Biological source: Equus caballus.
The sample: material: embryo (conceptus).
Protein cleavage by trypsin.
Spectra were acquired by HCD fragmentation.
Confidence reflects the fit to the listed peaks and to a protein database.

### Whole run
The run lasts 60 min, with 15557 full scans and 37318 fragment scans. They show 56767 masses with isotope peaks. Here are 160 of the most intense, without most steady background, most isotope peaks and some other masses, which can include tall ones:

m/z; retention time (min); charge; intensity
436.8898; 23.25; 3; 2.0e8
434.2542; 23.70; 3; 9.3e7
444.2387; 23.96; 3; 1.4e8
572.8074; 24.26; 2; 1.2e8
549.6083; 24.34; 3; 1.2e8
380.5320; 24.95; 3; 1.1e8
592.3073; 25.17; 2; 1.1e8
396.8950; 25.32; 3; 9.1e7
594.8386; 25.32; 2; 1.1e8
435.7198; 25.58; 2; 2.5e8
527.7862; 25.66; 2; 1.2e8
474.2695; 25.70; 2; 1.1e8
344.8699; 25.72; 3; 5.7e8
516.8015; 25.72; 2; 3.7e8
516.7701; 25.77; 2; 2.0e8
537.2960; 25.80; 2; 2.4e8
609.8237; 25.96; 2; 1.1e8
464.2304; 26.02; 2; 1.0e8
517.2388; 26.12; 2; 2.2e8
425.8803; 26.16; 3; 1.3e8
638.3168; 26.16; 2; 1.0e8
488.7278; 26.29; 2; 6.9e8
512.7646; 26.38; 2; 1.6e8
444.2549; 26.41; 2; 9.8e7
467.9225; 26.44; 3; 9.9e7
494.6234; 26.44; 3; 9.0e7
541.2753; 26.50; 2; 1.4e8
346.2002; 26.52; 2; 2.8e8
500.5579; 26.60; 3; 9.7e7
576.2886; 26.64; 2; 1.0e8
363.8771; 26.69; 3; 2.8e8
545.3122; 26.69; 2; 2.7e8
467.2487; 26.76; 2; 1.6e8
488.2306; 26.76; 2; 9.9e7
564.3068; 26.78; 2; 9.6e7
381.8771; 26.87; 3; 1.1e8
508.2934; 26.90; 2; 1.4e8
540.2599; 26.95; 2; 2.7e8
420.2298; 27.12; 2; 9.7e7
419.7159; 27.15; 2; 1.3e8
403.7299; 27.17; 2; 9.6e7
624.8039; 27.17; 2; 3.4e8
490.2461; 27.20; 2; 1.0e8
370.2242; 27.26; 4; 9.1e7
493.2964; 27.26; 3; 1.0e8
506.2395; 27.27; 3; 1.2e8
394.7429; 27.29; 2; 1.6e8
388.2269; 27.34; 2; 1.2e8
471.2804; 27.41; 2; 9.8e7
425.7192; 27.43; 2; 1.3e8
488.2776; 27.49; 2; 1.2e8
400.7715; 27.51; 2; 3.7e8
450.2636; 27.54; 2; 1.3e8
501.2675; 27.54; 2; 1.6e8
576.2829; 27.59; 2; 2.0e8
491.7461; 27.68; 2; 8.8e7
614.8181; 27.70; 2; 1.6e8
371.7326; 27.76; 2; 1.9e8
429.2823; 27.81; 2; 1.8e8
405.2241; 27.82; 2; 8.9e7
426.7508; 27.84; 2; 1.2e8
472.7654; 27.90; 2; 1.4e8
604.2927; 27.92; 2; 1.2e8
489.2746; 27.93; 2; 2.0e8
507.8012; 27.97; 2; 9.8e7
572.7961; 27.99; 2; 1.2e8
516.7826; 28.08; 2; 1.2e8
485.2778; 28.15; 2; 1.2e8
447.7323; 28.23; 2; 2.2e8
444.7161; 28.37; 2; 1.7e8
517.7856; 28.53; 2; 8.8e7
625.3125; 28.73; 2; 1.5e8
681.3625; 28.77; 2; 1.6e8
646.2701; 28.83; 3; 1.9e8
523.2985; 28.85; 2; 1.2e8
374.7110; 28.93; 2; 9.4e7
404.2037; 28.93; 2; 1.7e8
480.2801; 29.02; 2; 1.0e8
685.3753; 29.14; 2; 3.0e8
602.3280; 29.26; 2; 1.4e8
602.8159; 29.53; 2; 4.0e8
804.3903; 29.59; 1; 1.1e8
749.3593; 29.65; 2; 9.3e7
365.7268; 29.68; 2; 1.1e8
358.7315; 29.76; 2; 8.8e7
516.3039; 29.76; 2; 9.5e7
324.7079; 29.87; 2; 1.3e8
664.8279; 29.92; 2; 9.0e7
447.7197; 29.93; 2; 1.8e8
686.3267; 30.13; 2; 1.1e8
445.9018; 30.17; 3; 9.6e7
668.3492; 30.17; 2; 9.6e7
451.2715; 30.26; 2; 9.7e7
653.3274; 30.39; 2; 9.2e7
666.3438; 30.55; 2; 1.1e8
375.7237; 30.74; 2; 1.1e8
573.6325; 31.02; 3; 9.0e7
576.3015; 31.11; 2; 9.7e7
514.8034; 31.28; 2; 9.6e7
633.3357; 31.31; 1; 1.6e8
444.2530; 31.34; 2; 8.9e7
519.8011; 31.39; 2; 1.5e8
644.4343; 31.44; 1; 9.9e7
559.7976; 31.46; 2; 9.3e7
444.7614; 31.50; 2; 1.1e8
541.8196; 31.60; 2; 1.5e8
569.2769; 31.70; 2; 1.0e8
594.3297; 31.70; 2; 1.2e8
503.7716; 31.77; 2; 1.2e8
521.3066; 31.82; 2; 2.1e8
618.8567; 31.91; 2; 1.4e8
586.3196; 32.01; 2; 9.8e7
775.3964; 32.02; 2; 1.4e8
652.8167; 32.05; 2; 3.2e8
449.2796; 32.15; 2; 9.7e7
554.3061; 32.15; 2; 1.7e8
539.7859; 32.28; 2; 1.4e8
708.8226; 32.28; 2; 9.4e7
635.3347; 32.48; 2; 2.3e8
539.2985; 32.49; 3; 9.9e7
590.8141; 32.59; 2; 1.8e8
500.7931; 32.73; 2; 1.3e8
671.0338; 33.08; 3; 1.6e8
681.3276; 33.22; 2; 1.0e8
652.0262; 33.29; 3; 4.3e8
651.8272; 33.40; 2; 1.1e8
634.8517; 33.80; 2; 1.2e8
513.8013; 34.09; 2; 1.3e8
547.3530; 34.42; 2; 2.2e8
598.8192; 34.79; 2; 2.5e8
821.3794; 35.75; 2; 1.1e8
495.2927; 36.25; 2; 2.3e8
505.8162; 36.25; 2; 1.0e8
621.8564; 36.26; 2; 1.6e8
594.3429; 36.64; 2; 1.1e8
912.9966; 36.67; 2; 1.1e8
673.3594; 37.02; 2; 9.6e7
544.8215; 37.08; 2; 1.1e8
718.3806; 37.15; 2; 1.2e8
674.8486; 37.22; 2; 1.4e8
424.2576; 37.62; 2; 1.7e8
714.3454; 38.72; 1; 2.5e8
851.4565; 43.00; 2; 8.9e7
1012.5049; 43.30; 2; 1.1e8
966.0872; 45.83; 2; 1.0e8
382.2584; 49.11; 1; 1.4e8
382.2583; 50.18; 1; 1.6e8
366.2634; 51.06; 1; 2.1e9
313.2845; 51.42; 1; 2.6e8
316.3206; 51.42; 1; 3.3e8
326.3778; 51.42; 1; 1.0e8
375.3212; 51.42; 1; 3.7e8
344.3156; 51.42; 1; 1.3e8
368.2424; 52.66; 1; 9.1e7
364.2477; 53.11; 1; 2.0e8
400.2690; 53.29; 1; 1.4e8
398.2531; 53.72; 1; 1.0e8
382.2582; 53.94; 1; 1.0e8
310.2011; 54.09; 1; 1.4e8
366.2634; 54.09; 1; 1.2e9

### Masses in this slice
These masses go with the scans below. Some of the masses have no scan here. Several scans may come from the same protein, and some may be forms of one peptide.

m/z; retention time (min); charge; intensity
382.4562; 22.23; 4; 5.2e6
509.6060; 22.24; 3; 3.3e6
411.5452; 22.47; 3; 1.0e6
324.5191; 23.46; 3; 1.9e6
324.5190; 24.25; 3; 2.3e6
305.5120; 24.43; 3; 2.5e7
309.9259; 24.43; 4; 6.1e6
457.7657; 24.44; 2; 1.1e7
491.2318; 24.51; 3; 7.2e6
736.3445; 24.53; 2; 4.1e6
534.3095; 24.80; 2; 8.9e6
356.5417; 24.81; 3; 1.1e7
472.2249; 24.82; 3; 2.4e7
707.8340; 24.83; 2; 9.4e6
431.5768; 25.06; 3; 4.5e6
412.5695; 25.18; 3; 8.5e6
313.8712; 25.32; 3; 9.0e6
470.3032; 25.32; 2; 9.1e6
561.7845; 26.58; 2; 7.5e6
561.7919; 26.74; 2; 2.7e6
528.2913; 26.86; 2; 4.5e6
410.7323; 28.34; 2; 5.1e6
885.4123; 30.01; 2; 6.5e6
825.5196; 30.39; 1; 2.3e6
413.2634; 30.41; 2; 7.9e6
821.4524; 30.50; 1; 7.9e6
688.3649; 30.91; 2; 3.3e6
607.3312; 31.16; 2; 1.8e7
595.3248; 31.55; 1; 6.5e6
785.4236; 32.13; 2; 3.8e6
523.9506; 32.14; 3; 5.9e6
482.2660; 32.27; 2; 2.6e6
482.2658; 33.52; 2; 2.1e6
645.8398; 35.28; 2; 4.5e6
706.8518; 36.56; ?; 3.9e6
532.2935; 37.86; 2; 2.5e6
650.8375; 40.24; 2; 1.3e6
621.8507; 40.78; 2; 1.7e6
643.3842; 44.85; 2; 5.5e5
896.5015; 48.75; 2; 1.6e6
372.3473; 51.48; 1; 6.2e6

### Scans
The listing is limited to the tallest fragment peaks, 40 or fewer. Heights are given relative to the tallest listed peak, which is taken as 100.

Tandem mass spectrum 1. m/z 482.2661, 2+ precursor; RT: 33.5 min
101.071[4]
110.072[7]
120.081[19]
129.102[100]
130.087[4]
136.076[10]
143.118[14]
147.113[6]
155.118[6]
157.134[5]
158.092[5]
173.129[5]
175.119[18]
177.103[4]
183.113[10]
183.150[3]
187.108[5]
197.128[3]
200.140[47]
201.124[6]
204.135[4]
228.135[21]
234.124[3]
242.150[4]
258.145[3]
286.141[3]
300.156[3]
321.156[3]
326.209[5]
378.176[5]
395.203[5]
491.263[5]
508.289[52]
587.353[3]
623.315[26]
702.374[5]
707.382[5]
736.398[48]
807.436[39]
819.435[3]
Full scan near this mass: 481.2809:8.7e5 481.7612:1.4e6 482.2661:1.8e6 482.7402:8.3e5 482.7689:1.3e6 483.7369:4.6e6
What it could be:
* (cam)-VAIDLGYR [highly likely, 90%]
Fragment ions:
129.10 a1
136.08 immonium Y
158.09 y1-NH3
175.12 y1
200.14 a2
228.14 b2
286.14 int DLG
300.16 int AID
321.16 y2-NH3
378.18 y3-NH3
395.20 y3
491.26 y4-NH3
508.29 y4
623.32 y5
736.40 y6
807.44 y7

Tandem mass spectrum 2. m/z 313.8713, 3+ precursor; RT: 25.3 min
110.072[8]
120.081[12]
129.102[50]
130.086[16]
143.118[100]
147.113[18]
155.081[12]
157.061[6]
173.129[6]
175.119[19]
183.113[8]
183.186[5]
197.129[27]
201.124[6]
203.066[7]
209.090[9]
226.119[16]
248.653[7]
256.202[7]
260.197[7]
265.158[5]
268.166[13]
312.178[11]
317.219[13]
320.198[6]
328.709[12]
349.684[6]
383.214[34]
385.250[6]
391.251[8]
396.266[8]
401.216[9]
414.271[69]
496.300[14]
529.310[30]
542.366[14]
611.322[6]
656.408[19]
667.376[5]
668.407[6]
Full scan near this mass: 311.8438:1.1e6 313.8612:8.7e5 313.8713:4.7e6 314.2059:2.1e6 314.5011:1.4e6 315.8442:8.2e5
What it could be:
* (cam)-ILNKPGLK [highly likely, 90%]
Fragment ions:
129.10 y1-H2O
130.09 y1-NH3
143.12 a1
147.11 y1
155.08 int PG
256.20 a2
260.20 y2
268.17 int PGL
317.22 y3
320.20 y6-NH3^2+
328.71 y6^2+
385.25 y7^2+
414.27 y4
542.37 y5
656.41 y6

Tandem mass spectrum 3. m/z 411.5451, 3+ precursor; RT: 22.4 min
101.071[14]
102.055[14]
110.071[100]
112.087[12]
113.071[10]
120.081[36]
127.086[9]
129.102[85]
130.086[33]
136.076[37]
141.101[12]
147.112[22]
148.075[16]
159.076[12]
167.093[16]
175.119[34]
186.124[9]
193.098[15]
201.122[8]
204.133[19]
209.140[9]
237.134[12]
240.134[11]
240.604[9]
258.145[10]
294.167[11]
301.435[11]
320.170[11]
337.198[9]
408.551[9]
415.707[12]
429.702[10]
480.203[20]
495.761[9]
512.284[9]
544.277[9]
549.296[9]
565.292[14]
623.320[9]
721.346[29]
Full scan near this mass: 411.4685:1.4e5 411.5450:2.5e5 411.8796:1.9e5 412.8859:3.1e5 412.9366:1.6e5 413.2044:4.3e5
What it could be:
* RYC(cam)LQHVEK [almost certain, 99%]
Fragment ions:
101.07 immonium Q
102.06 immonium E
110.07 immonium H
112.09 immonium R-NH3
129.10 y1-H2O
130.09 y1-NH3
136.08 immonium Y
147.11 y1
209.14 int HV-CO
237.13 int HV
240.60 b3^2+
258.15 y2-H2O
320.17 b2
429.70 b6^2+
480.20 b3
512.28 y4
623.32 y5-NH3
721.35 b5

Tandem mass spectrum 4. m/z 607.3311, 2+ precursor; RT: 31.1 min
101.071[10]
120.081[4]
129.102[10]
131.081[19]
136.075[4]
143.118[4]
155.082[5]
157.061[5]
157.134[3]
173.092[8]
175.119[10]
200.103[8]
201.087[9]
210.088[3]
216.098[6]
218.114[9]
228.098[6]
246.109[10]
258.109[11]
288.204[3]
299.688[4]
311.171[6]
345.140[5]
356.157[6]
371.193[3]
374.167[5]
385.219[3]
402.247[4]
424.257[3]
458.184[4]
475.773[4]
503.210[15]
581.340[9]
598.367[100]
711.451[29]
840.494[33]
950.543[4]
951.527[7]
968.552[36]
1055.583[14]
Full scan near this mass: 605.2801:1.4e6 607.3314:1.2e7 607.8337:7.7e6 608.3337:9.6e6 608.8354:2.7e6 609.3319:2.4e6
What it could be:
* (cam)-TSQEIPVNIR [highly likely, 85%]
* anything else [less likely, 15%]
Fragment ions:
101.07 immonium Q
131.08 a1
175.12 y1
216.10 int SQ
218.11 a2
228.10 b2-H2O
246.11 b2
258.11 int QE
288.20 y2
299.69 y5^2+
311.17 int PVN
345.14 int SQE
356.16 b3-H2O
371.19 int QEI
374.17 b3
385.22 y3-NH3
402.25 y3
424.26 int IPVN
475.77 y8-H2O^2+
503.21 b4
581.34 y5-NH3
598.37 y5
711.45 y6
840.49 y7
950.54 y8-H2O
951.53 y8-NH3
968.55 y8
1055.58 y9

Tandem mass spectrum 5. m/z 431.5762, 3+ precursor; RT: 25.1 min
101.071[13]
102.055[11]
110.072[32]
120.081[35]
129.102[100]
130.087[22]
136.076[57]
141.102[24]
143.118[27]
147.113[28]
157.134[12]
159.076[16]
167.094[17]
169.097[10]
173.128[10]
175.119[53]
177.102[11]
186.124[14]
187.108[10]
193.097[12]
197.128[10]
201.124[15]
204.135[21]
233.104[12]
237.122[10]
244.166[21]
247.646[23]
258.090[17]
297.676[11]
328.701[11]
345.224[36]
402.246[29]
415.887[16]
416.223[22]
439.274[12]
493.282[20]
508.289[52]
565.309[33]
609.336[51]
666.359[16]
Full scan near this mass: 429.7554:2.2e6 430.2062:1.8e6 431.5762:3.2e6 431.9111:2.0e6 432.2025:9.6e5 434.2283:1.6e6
What it could be:
* (cam)-KKPC(cam)ITYGLR [less likely, 30%]
* K(cam)KPC(cam)ITYGLR [less likely, 25%]
* KK(cam)PC(cam)ITYGLR [less likely, 10%]
* anything else [less likely, 35%]
Localization is not certain.
Fragment ions (best match):
136.08 immonium Y
175.12 y1
186.12 b1
345.22 y3
508.29 y4
609.34 y5

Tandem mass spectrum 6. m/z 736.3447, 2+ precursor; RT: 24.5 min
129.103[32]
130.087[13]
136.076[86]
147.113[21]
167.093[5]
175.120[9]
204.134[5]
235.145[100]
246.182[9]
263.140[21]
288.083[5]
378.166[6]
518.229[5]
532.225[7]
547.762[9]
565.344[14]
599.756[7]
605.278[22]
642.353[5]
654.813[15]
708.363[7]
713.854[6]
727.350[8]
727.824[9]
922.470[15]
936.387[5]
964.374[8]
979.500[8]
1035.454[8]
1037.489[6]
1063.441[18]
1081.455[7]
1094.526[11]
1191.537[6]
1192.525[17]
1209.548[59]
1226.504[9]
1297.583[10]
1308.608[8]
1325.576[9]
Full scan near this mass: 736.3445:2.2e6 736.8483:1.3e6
What it could be:
* YVDD(cam)NQDRYVK [about even, 60%]
* YVDDNQD(cam)RYVK [less likely, 10%]
* anything else [less likely, 30%]
Localization is not certain.
Fragment ions (best match):
129.10 y1-H2O
130.09 y1-NH3
136.08 immonium Y
147.11 y1
235.15 a2
246.18 y2
263.14 b2
288.08 int DD(cam)
378.17 b3
532.23 b8^2+
547.76 y8^2+
565.34 y4
605.28 y9^2+
654.81 y10^2+
727.82 precursor-NH3^2+
922.47 y7
1035.45 a8
1063.44 b8
1094.53 y8
1191.54 y9-H2O
1192.53 y9-NH3
1209.55 y9
1226.50 b9
1297.58 a10
1308.61 y10
1325.58 b10

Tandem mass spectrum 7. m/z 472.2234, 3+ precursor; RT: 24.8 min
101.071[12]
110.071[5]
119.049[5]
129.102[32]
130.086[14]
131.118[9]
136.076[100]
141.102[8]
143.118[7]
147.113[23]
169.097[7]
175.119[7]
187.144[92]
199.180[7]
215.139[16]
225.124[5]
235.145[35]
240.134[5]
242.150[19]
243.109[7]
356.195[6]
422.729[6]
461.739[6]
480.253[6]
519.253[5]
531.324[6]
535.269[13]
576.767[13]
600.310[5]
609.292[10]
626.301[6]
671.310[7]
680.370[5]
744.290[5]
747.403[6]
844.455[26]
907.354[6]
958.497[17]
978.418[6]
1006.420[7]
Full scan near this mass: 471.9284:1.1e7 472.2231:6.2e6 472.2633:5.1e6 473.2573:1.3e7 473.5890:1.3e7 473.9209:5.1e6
What it could be:
* YVDDNQDRYVK [almost certain, 99%]
Fragment ions:
101.07 immonium Q
129.10 y1-H2O
130.09 y1-NH3
136.08 immonium Y
147.11 y1
235.15 a2
461.74 y7^2+
519.25 y8^2+
576.77 y9^2+
626.30 y10^2+
680.37 y5
1006.42 b8
Probable second peptide in the scan: TIIQNPTDQQKK/3 at m/z 471.93, with b2 215.14, y4 531.32, y6 747.40, y7 844.46, y8 958.50

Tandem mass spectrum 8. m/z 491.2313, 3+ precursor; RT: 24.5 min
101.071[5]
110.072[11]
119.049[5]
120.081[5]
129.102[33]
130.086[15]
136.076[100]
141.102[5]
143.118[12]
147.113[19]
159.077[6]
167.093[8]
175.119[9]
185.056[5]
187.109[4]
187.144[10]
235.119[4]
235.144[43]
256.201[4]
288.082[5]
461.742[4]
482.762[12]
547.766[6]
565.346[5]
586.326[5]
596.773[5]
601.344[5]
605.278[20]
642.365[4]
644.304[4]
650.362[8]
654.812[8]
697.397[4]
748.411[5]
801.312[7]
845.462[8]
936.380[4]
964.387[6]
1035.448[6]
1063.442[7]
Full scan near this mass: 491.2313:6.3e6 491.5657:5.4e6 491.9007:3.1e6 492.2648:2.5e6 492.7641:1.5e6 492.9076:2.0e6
Against scan 7, the neutral mass is about 57.02 Da heavier. Recurring here: scan 7's y1 and y7^2+. Moved by the same mass, divided by the ion's charge: that scan's b8 to 1063.44, y8^2+ to 547.77, y9^2+ to 605.28, y10^2+ to 654.81.
What it could be:
* YVDD(cam)NQDRYVK [more likely than not, 65%]
* YVDDNQD(cam)RYVK [less likely, 5%]
* YVD(cam)DNQDRYVK [less likely, 5%]
* anything else [less likely, 25%]
Localization is not certain.
Fragment ions (best match):
101.07 immonium Q
129.10 y1-H2O
130.09 y1-NH3
136.08 immonium Y
147.11 y1
235.14 a2
288.08 int DD(cam)
461.74 y7^2+
547.77 y8^2+
565.35 y4
596.77 y9-NH3^2+
605.28 y9^2+
654.81 y10^2+
1035.45 a8
1063.44 b8

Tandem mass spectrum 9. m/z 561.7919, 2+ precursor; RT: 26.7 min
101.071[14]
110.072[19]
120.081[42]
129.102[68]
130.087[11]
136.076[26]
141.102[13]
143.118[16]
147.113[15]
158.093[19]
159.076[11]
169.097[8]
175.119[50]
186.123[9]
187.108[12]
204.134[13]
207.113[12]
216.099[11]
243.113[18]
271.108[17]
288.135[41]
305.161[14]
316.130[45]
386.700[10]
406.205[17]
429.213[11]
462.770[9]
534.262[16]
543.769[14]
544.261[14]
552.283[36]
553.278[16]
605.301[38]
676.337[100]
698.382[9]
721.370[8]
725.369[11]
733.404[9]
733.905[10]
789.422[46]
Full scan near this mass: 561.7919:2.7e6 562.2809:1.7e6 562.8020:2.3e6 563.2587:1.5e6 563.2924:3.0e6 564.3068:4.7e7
What it could be:
* KQGSM(ox)KQGGGK as its M+1 isotope [about even, 55%]
* anything else [about even, 45%]
Fragment ions:
101.07 immonium Q
129.10 y1-H2O
130.09 y1-NH3
147.11 y1
186.12 y2-H2O
187.11 y2-NH3
204.13 y2
429.21 y5-NH3
552.28 precursor-H2O^2+
676.34 b6
721.37 y7

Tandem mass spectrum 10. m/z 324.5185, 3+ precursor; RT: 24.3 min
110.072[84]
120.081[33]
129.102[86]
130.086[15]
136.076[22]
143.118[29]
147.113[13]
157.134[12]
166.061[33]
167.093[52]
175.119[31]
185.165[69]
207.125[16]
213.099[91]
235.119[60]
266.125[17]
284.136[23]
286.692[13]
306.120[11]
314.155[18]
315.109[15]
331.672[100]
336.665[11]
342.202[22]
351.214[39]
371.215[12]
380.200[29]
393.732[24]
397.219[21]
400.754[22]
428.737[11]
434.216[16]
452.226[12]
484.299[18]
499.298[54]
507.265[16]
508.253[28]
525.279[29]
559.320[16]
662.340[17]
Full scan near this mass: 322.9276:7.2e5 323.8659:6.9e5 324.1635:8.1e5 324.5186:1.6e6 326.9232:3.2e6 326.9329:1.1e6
What it could be:
* LVPHQLAH(cam) [highly likely, 90%]
Fragment ions:
110.07 immonium H
185.17 a2
213.10 y1
266.13 y2-H2O
284.14 y2
331.67 y5^2+
380.20 y6^2+
397.22 y3
507.27 y4-H2O
508.25 y4-NH3
525.28 y4
662.34 y5

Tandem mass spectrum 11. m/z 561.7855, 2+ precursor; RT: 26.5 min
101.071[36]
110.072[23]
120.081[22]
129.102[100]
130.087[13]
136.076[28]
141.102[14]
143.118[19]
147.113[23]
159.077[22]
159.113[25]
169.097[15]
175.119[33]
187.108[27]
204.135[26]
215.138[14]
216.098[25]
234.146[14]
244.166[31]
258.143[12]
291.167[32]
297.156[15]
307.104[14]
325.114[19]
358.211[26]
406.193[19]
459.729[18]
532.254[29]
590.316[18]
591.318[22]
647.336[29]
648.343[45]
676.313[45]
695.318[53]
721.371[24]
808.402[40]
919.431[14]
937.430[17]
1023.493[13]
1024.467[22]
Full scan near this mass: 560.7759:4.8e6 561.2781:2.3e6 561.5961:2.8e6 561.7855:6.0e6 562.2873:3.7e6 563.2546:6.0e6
What it could be:
* KQ(deam)GSM(ox)KQGGGK [more likely than not, 65%]
* M(ox)AGGKAGKDSGK [less likely, 15%]
* anything else [less likely, 20%]
More than one sequence is compatible with the scan.
Fragment ions (best match):
101.07 immonium Q
129.10 y1-H2O
130.09 y1-NH3
147.11 y1
187.11 y2-NH3
204.14 y2
258.14 b2
297.16 b3-H2O
721.37 y7
808.40 y8
919.43 b9

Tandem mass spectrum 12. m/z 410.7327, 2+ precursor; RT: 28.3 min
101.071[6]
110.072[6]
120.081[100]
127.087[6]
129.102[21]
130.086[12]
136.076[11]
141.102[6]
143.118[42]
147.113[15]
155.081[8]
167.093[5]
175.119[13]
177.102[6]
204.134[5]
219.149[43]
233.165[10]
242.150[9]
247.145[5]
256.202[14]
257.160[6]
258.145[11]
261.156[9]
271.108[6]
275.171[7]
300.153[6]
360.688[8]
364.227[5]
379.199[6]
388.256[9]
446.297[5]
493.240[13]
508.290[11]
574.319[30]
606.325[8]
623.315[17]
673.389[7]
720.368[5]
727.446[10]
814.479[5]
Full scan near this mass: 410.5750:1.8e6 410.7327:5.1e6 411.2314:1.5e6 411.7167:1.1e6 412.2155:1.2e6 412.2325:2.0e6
What it could be:
* FVADLQK [almost certain, 98%]
Fragment ions:
101.07 immonium Q
120.08 immonium F
129.10 y1-H2O
130.09 y1-NH3
147.11 y1
219.15 a2
242.15 int LQ
247.15 b2
257.16 y2-H2O
258.15 y2-NH3
275.17 y2
300.15 int ADL
388.26 y3
574.32 y5
673.39 y6

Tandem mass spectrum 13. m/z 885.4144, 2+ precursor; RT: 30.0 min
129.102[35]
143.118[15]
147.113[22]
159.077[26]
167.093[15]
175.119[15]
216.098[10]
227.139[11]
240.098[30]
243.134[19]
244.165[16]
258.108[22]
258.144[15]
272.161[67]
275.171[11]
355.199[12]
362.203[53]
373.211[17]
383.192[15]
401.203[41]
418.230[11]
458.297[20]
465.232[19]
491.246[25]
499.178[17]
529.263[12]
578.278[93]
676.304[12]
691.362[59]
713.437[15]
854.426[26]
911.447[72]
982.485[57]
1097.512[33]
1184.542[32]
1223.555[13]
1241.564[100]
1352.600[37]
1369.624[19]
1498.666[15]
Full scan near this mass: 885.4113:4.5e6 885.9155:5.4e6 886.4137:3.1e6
What it could be:
* TGIEQGSDAGYLSESQK [almost certain, 99%]
Fragment ions:
129.10 y1-H2O
147.11 y1
159.08 b2
216.10 int SQ
240.10 int EQ-H2O
243.13 int IE
244.17 a3
258.11 int EQ
258.14 y2-NH3
272.16 b3
275.17 y2
362.20 y3
373.21 a4
383.19 b4-H2O
401.20 b4
491.25 y4
529.26 b5
578.28 y5
676.30 y13-H2O^2+
691.36 y6
854.43 y7
911.45 y8
982.49 y9
1097.51 y10
1184.54 y11
1223.56 y12-H2O
1241.56 y12
1352.60 y13-NH3
1369.62 y13
1498.67 y14

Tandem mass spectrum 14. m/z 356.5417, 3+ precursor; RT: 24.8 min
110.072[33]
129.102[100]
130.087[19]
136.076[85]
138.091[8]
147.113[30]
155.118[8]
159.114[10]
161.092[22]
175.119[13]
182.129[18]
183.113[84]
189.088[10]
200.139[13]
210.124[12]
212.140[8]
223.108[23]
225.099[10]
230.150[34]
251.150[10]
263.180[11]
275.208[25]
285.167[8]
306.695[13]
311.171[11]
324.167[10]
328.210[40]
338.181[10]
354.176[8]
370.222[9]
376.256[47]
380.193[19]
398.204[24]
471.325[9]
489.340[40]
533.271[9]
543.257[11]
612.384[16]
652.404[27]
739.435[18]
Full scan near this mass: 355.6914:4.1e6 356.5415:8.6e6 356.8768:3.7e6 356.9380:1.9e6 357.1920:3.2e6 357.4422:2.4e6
What it could be:
* QVTSYLTKK [almost certain, 99%]
Fragment ions:
129.10 y1-H2O
130.09 y1-NH3
136.08 immonium Y
147.11 y1
161.09 int TS-CO
189.09 int TS
200.14 a2
210.12 b2-H2O
212.14 int TK-H2O
230.15 int TK
275.21 y2
311.17 b3-H2O
370.22 y6^2+
376.26 y3
398.20 b4-H2O
471.33 y4-H2O
489.34 y4
652.40 y5
739.44 y6

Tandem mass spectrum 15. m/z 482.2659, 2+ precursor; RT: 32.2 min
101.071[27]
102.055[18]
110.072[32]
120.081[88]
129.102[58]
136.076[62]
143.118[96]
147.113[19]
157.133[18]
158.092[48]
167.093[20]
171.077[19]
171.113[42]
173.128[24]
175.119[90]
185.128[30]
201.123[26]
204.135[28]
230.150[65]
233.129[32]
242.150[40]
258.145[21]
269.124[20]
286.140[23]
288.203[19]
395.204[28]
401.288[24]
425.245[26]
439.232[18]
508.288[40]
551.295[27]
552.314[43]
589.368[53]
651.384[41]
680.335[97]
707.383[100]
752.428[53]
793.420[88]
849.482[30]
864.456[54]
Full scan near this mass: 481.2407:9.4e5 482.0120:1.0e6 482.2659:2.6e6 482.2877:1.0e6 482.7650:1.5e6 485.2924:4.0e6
Same precursor as scan 1. A modification may sit on another residue here, which would move the fragments between the two sites. The peaks in common include scan 1's y1, y3 and y4.
What it could be:
* VAID(cam)LGYR [highly likely, 90%]
Fragment ions:
136.08 immonium Y
143.12 a2
158.09 y1-NH3
171.11 b2
175.12 y1
395.20 y3
508.29 y4
680.34 y5
793.42 y6
864.46 y7

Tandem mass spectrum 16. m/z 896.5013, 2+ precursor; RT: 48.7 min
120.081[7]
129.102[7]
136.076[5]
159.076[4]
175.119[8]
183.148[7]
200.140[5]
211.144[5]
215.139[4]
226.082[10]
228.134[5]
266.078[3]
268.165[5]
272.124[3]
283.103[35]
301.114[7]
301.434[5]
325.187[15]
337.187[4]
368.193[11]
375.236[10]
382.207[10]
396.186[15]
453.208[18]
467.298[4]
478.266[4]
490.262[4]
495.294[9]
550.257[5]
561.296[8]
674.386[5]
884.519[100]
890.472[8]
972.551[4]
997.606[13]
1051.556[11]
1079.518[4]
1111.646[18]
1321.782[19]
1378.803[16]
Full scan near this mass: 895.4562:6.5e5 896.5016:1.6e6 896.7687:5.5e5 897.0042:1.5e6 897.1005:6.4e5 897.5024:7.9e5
What it could be:
* E(cam)GGLGPLNIPLLADVTR [more likely than not, 65%]
* anything else [less likely, 35%]
Fragment ions:
159.08 a1
175.12 y1
183.15 int PL-CO
200.14 int LN-CO
211.14 int PL
226.08 b2-H2O
228.13 int LN
268.17 int LGP
283.10 b3-H2O
301.11 b3
325.19 int PLN
375.24 y3
382.21 int GPLN
396.19 b4-H2O
453.21 b5-H2O
490.26 y4
550.26 b6-H2O
561.30 y5
674.39 y6
884.52 y8
890.47 b9-H2O
997.61 y9
1111.65 y10
1321.78 y12
1378.80 y13

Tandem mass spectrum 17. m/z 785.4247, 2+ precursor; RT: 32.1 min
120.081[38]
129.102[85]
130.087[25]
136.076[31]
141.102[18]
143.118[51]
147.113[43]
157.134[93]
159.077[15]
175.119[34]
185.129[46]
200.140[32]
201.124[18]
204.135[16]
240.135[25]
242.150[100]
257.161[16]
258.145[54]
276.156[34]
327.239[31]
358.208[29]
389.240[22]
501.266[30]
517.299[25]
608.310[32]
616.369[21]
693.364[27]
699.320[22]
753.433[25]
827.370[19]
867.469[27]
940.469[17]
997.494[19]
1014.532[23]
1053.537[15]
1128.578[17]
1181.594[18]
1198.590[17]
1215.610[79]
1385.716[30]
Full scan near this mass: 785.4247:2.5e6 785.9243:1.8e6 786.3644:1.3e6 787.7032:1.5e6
What it could be:
* AIGISNFNHVQIEK [almost certain, 99%]
Fragment ions:
120.08 immonium F
129.10 y1-H2O
130.09 y1-NH3
147.11 y1
157.13 a2
185.13 b2
201.12 int IS
242.15 b3
258.15 y2-H2O
276.16 y2
389.24 y3
517.30 y4
608.31 y10^2+
616.37 y5
693.36 y12^2+
753.43 y6
867.47 y7
1014.53 y8
1128.58 y9
1181.59 b11
1198.59 y10-NH3
1215.61 y10
1385.72 y12

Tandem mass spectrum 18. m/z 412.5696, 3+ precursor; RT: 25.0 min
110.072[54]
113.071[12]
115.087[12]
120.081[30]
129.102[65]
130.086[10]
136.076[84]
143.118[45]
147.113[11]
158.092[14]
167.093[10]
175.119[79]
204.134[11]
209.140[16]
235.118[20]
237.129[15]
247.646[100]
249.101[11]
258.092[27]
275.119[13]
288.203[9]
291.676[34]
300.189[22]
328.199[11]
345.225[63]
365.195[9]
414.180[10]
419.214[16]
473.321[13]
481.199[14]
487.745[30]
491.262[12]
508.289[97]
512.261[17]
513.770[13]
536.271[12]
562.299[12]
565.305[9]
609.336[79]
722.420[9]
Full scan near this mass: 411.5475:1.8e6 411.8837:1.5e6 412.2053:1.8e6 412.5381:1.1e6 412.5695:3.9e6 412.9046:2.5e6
What it could be:
* KKPC(cam)ITYGLR [almost certain, 99%]
Fragment ions:
129.10 b2^2+
136.08 immonium Y
158.09 y1-NH3
175.12 y1
258.09 int PC(cam)
288.20 y2
328.20 y3-NH3
345.23 y3
491.26 y4-NH3
508.29 y4
609.34 y5
722.42 y6

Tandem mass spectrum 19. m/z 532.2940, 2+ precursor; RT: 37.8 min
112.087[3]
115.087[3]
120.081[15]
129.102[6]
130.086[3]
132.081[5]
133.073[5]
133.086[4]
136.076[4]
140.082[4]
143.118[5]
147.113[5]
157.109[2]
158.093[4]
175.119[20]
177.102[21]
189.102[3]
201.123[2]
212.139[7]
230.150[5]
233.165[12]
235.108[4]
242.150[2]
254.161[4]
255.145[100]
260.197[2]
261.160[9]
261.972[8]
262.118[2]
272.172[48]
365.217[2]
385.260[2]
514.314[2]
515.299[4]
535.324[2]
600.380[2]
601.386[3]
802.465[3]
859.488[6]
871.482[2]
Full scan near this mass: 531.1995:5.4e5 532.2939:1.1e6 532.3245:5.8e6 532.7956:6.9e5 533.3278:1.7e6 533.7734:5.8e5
What it could be:
* (cam)-FGGGSLDLLK [about even, 40%]
* anything else [about even, 60%]
Fragment ions:
120.08 immonium F
129.10 y1-H2O
130.09 y1-NH3
147.11 y1
177.10 a1
260.20 y2
262.12 b2
601.39 y5
802.47 y8
859.49 y9

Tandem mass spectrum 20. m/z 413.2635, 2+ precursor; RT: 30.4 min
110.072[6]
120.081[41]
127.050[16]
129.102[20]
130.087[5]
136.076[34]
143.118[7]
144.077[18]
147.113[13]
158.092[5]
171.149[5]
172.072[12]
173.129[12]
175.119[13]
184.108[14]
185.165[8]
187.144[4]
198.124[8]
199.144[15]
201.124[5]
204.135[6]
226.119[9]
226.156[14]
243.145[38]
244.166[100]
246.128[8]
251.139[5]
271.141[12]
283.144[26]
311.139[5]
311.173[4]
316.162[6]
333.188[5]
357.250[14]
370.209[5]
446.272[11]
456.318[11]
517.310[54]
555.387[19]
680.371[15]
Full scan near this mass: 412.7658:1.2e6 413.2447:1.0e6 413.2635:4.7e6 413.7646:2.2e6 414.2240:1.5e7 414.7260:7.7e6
What it could be:
* (cam)-NVVVIPK [highly likely, 90%]
Fragment ions:
129.10 y1-H2O
130.09 y1-NH3
144.08 a1
147.11 y1
172.07 b1
226.16 y2-H2O
243.15 a2
244.17 y2
271.14 b2
357.25 y3
370.21 b3
456.32 y4
555.39 y5

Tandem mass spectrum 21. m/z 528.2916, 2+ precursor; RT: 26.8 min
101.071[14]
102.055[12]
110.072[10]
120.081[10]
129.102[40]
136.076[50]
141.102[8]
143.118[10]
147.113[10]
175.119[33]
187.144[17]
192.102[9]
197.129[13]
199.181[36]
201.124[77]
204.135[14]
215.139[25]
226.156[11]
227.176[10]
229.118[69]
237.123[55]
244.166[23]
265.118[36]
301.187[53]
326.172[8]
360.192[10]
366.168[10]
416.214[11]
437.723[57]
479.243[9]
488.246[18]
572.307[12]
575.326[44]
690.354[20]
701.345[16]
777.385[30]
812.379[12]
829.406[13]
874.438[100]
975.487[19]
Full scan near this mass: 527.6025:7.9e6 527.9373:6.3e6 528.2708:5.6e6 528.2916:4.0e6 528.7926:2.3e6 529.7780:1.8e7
What it could be:
* ILQEGVD(cam)PK [about even, 40%]
* anything else [about even, 60%]
Fragment ions:
101.07 immonium Q
102.06 immonium E
129.10 y1-H2O
147.11 y1
199.18 a2
226.16 y2-H2O
227.18 b2
244.17 y2
416.21 y3
572.31 y5
701.35 y6
812.38 y7-NH3
829.41 y7

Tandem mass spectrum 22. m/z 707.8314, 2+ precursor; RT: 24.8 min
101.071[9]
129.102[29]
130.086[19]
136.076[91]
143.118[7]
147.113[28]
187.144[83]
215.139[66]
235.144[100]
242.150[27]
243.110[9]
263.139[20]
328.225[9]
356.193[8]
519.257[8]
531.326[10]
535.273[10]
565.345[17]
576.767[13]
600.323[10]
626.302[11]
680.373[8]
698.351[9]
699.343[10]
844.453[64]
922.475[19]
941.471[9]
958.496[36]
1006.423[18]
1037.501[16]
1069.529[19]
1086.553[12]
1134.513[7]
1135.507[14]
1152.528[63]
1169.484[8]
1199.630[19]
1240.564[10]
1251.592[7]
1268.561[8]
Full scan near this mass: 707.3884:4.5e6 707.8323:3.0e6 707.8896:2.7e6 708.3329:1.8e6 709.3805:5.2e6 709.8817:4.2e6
Same neutral mass as scan 7, in a different charge state and at about the same time. The peaks in common include that scan's b8, y1, y5, y8^2+, y9^2+ and y10^2+.
What it could be:
* YVDDNQDRYVK [almost certain, 99%]
Fragment ions:
101.07 immonium Q
129.10 y1-H2O
130.09 y1-NH3
136.08 immonium Y
147.11 y1
235.14 a2
243.11 int NQ
263.14 b2
519.26 y8^2+
565.35 y4
576.77 y9^2+
626.30 y10^2+
680.37 y5
922.48 y7
1006.42 b8
1037.50 y8
1134.51 y9-H2O
1135.51 y9-NH3
1152.53 y9
1169.48 b9
1240.56 a10
1251.59 y10
1268.56 b10
Probable second peptide in the scan: TIIQNPTDQQKK/2 at m/z 707.39, with b2 215.14, b3 328.23, y4 531.33, y7 844.45, y8 958.50, y9 1086.55, y10 1199.63

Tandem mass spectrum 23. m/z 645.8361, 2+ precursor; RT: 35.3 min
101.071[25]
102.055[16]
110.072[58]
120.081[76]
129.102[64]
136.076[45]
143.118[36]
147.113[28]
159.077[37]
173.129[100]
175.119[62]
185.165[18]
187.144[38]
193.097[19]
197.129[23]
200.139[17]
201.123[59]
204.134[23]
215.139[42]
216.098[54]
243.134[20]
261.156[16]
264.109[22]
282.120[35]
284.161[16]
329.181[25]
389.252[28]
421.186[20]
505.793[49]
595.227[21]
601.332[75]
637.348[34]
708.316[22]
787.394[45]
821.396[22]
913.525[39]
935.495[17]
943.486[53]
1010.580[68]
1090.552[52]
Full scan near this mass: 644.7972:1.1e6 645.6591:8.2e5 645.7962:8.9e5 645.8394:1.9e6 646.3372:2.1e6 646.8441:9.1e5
What it could be:
* TVFGVE(cam)PDLTR [more likely than not, 75%]
* anything else [less likely, 25%]
Fragment ions:
120.08 immonium F
173.13 a2
175.12 y1
201.12 b2
389.25 y3
601.33 y5
787.39 b7
943.49 y8
1090.55 y9

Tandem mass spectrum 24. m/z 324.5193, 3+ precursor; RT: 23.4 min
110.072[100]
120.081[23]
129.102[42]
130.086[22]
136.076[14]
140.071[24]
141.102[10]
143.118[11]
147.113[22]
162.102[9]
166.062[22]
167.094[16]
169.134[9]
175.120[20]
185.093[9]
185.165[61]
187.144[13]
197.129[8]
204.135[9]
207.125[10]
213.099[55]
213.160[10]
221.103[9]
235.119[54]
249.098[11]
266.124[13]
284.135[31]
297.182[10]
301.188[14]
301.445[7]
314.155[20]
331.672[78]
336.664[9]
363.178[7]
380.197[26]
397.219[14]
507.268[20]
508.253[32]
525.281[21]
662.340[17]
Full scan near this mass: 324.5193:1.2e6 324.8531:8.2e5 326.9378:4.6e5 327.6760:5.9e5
Same precursor as scan 10. Shared peaks include scan 10's y1, y2, y3, y4, y5, y5^2+ and y6^2+.
What it could be:
* LVPHQLAH(cam) [highly likely, 90%]
Fragment ions:
110.07 immonium H
169.13 int VP-CO
185.17 a2
197.13 int VP
207.13 int PH-CO
213.10 y1
213.16 b2
235.12 int PH
266.12 y2-H2O
284.14 y2
331.67 y5^2+
363.18 int PHQ
380.20 y6^2+
397.22 y3
507.27 y4-H2O
508.25 y4-NH3
525.28 y4
662.34 y5

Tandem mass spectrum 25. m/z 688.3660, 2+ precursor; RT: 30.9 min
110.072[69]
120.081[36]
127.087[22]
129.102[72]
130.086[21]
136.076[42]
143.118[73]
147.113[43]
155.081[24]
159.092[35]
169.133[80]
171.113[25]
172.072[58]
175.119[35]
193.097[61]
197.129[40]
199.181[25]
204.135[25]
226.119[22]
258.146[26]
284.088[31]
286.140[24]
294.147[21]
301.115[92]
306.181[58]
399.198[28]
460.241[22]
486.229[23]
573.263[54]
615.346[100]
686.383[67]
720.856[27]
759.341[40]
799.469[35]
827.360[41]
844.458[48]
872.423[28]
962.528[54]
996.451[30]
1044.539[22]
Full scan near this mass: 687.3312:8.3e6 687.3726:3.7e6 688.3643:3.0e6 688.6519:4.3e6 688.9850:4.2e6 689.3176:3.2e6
What it could be:
* GNEIYIAPSGVQK [almost certain, 99%]
Fragment ions:
129.10 y1-H2O
130.09 y1-NH3
136.08 immonium Y
147.11 y1
172.07 b2
258.15 y2-NH3
284.09 b3-NH3
301.12 b3
615.35 y6
686.38 y7
799.47 y8
962.53 y9

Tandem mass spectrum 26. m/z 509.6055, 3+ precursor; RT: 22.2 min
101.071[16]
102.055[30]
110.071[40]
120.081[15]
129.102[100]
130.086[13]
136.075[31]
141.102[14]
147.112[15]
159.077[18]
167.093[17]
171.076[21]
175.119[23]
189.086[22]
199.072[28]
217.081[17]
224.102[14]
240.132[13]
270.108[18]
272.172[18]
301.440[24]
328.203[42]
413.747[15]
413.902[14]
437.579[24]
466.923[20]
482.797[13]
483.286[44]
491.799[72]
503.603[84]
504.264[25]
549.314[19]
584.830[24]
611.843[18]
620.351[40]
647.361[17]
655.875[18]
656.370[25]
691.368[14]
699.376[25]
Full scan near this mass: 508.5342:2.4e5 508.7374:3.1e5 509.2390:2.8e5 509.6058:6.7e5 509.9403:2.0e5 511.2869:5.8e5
What it could be:
* ESAAADTRPTVRPR [almost certain, 99%]
Fragment ions:
102.06 a1
159.08 int SA
175.12 y1
189.09 a2
199.07 b2-H2O
217.08 b2
270.11 b3-H2O
272.17 y2
413.90 y11^3+
437.58 y12^3+
482.80 y8-H2O^2+
483.29 y8-NH3^2+
491.80 y8^2+
503.60 precursor-H2O^3+
549.31 y9^2+
584.83 y10^2+
611.84 y11-NH3^2+
620.35 y11^2+
647.36 y12-NH3^2+
655.88 y12^2+
699.38 y13^2+

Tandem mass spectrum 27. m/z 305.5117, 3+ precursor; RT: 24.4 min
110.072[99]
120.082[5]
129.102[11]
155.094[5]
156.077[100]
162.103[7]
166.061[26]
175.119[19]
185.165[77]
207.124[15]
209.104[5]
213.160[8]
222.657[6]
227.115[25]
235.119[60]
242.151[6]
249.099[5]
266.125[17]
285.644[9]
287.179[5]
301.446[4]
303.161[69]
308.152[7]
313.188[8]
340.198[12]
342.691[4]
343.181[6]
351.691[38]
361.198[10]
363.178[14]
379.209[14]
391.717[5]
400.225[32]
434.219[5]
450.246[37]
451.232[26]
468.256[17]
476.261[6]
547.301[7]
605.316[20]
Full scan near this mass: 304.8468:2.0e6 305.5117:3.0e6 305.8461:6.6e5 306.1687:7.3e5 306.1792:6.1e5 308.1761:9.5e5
Against scan 10, this peptide measures about 57.02 Da lighter. Moved by the same mass: scan 10's y1 to 156.08, y2 to 227.12, y3 to 340.20, y4 to 468.26, y5 to 605.32.
What it could be:
* LVPHQLAH [almost certain, 99%]
Fragment ions:
110.07 immonium H
156.08 y1
185.17 a2
207.12 int PH-CO
209.10 y2-H2O
213.16 b2
227.12 y2
235.12 int PH
242.15 int QL
266.13 int HQ
303.16 y5^2+
313.19 int QLA
340.20 y3
351.69 y6^2+
363.18 int PHQ
379.21 int HQL
450.25 y4-H2O
451.23 y4-NH3
468.26 y4
476.26 int PHQL
547.30 int PHQLA
605.32 y5

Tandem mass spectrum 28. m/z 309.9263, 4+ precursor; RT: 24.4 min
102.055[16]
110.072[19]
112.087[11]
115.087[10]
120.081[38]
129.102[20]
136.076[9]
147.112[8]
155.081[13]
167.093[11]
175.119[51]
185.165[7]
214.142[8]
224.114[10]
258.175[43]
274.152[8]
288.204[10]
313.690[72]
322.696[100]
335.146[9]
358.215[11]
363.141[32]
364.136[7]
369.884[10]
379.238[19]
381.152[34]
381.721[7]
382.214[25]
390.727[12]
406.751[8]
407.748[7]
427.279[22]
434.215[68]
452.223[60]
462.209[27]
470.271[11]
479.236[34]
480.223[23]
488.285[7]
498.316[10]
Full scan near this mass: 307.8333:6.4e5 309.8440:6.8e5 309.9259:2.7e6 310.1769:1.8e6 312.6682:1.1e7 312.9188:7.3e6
What it could be: unknown

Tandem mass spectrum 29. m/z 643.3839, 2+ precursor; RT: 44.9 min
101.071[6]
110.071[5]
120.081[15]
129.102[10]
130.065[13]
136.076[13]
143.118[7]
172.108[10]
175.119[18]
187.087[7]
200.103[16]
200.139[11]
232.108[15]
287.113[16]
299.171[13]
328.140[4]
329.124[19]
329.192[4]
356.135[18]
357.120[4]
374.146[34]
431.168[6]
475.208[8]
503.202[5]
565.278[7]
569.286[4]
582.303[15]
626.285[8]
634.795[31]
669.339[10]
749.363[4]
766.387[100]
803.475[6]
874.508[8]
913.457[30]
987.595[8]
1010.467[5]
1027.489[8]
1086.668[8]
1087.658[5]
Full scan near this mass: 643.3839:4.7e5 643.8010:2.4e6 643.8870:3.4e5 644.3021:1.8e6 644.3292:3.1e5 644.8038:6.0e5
What it could be:
* (cam)-AAVLATLLFPGR [more likely than not, 70%]
* anything else [less likely, 30%]
Fragment ions:
101.07 a1
120.08 immonium F
172.11 a2
175.12 y1
200.10 b2
299.17 b3
329.19 y3
803.48 y7
874.51 y8
987.60 y9
1086.67 y10

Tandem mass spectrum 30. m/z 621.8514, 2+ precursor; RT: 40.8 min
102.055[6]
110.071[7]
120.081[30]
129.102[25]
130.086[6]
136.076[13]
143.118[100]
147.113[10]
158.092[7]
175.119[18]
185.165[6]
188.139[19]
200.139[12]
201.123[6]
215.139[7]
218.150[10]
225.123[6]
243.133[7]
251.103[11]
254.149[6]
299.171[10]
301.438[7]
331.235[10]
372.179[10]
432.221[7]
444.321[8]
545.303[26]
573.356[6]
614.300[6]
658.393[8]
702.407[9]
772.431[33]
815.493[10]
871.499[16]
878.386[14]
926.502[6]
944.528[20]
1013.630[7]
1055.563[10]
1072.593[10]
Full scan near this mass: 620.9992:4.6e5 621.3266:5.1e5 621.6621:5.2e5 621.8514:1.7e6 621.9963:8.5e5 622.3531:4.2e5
What it could be:
* (cam)-IQELEELLAK [highly likely, 90%]
Fragment ions:
102.06 immonium E
129.10 y1-H2O
130.09 y1-NH3
143.12 a1
147.11 y1
200.14 y2-H2O
201.12 y2-NH3
215.14 int EL-CO
218.15 y2
225.12 int EL-H2O
243.13 int EL
299.17 b2
331.24 y3
372.18 int ELE
444.32 y4
573.36 y5
702.41 y6
815.49 y7
926.50 y8-H2O
944.53 y8
1055.56 y9-NH3
1072.59 y9

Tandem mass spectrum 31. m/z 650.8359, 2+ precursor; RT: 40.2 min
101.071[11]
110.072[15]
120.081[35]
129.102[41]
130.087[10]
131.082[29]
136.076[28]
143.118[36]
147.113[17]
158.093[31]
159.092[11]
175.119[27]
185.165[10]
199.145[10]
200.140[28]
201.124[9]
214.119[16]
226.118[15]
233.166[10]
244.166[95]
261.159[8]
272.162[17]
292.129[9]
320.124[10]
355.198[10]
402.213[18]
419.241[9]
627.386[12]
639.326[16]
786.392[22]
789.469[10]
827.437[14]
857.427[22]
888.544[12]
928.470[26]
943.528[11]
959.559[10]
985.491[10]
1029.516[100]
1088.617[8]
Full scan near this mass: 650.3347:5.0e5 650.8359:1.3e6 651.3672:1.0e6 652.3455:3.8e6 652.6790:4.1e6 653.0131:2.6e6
What it could be:
* (cam)-TITAAFGYPFR [about even, 50%]
* anything else [about even, 50%]
Fragment ions:
120.08 immonium F
131.08 a1
136.08 immonium Y
158.09 y1-NH3
175.12 y1
244.17 a2
272.16 b2
355.20 b3-H2O
402.21 y3-NH3
419.24 y3
639.33 y5
786.39 y6
857.43 y7
928.47 y8
1029.52 y9

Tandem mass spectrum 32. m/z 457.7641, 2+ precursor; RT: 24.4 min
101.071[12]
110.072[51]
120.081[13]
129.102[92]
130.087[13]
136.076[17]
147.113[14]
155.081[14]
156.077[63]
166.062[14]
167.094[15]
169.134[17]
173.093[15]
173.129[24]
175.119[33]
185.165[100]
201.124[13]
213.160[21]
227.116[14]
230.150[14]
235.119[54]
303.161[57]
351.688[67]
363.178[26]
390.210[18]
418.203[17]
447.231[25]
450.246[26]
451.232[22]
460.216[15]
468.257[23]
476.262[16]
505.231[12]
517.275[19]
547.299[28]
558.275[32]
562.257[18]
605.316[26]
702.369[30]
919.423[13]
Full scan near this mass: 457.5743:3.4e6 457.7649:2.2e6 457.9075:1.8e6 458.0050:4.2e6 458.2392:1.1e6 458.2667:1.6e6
Same neutral mass as scan 27, at another charge and at about the same time. Recurring here: scan 27's b2, y1, y2, y4, y5, y5^2+ and y6^2+.
What it could be:
* LVPHQLAH [highly likely, 95%]
Fragment ions:
101.07 immonium Q
110.07 immonium H
156.08 y1
185.17 a2
213.16 b2
227.12 y2
235.12 int PH
303.16 y5^2+
351.69 y6^2+
363.18 int PHQ
450.25 y4-H2O
451.23 y4-NH3
468.26 y4
476.26 int PHQL
547.30 int PHQLA
605.32 y5
702.37 y6

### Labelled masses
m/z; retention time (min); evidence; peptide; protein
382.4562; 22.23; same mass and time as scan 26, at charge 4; ESAAADTRPTVRPR; NDUFS3
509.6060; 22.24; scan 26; ESAAADTRPTVRPR; NDUFS3
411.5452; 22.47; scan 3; RYC(cam)LQHVEK; PMM2
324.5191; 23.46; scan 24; LVPHQLAH(cam); ANKRD23
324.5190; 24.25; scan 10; LVPHQLAH(cam); ANKRD23
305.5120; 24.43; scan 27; LVPHQLAH; ANKRD23
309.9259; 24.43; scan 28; unlabelled; -
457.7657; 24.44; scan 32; LVPHQLAH; ANKRD23
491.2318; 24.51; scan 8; YVDD(cam)NQDRYVK (uncertain); CNDP2, if the peptide is right
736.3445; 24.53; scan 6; YVDD(cam)NQDRYVK (uncertain); CNDP2, if the peptide is right
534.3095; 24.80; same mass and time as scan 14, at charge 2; QVTSYLTKK; CNDP2
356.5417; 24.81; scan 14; QVTSYLTKK; CNDP2
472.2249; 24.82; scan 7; YVDDNQDRYVK; CNDP2
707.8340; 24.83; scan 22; YVDDNQDRYVK; CNDP2
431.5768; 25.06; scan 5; (cam)-KKPC(cam)ITYGLR (only a guess); CNDP2, if the peptide is right
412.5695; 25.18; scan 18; KKPC(cam)ITYGLR; CNDP2
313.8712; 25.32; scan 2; (cam)-ILNKPGLK; AKR1B1 (or a close relative)
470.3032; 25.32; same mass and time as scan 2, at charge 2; (cam)-ILNKPGLK; AKR1B1 (or a close relative)
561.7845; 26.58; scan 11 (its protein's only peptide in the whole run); KQ(deam)GSM(ox)KQGGGK (uncertain); TOP1MT, if the peptide is right (rests on one peptide)
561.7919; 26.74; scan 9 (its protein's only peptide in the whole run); KQGSM(ox)KQGGGK as its M+1 isotope (uncertain); TOP1MT, if the peptide is right (rests on one peptide)
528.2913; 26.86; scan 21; ILQEGVD(cam)PK (only a guess); HADHA, if the peptide is right
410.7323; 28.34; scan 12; FVADLQK; PMM2
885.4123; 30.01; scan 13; TGIEQGSDAGYLSESQK; HADHA
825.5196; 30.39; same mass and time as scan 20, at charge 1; (cam)-NVVVIPK; AKR1B1
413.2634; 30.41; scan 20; (cam)-NVVVIPK; AKR1B1
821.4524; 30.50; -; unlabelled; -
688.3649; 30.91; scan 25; GNEIYIAPSGVQK; APIP
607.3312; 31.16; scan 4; (cam)-TSQEIPVNIR; CNDP2
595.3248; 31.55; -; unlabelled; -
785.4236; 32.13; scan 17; AIGISNFNHVQIEK; AKR1B1
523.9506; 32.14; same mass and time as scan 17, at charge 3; AIGISNFNHVQIEK; AKR1B1
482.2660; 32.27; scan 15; VAID(cam)LGYR; AKR1B1
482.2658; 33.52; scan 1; (cam)-VAIDLGYR; AKR1B1
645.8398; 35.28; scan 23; TVFGVE(cam)PDLTR (uncertain); CNDP2, if the peptide is right
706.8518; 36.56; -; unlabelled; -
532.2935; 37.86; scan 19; (cam)-FGGGSLDLLK (only a guess); HADHA, if the peptide is right
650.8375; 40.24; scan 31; (cam)-TITAAFGYPFR (only a guess); SYPL1, if the peptide is right
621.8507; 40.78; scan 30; (cam)-IQELEELLAK; LMNB1
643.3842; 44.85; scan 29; (cam)-AAVLATLLFPGR (uncertain); APIP, if the peptide is right
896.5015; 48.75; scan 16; E(cam)GGLGPLNIPLLADVTR (uncertain); PRDX2, if the peptide is right
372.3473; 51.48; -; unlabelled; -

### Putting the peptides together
- Scans 1, 2, 15, 17 and 20: 4 peptides of Aldo-keto reductase family 1 member B1 (AKR1B1, A0A3Q2HCD2). These scans cover residues 67-74, 189-210 and 290-296 of its 336 residues. 1 of the peptides could also come from a close relative.
- Scans 3 and 12: 2 peptides of Phosphomannomutase (PMM2, A0A9L0S2J6). These scans cover residues 157-163 and 190-198 of its 366 residues.
- Scans 4, 7, 14, 18 and 22: 4 peptides of Cytosolic non-specific dipeptidase (CNDP2, F7B5P1). These scans cover residues 10-20, 150-159, 202-211 and 356-364 of its 475 residues. Scans 5, 6, 8 and 23 may belong here too.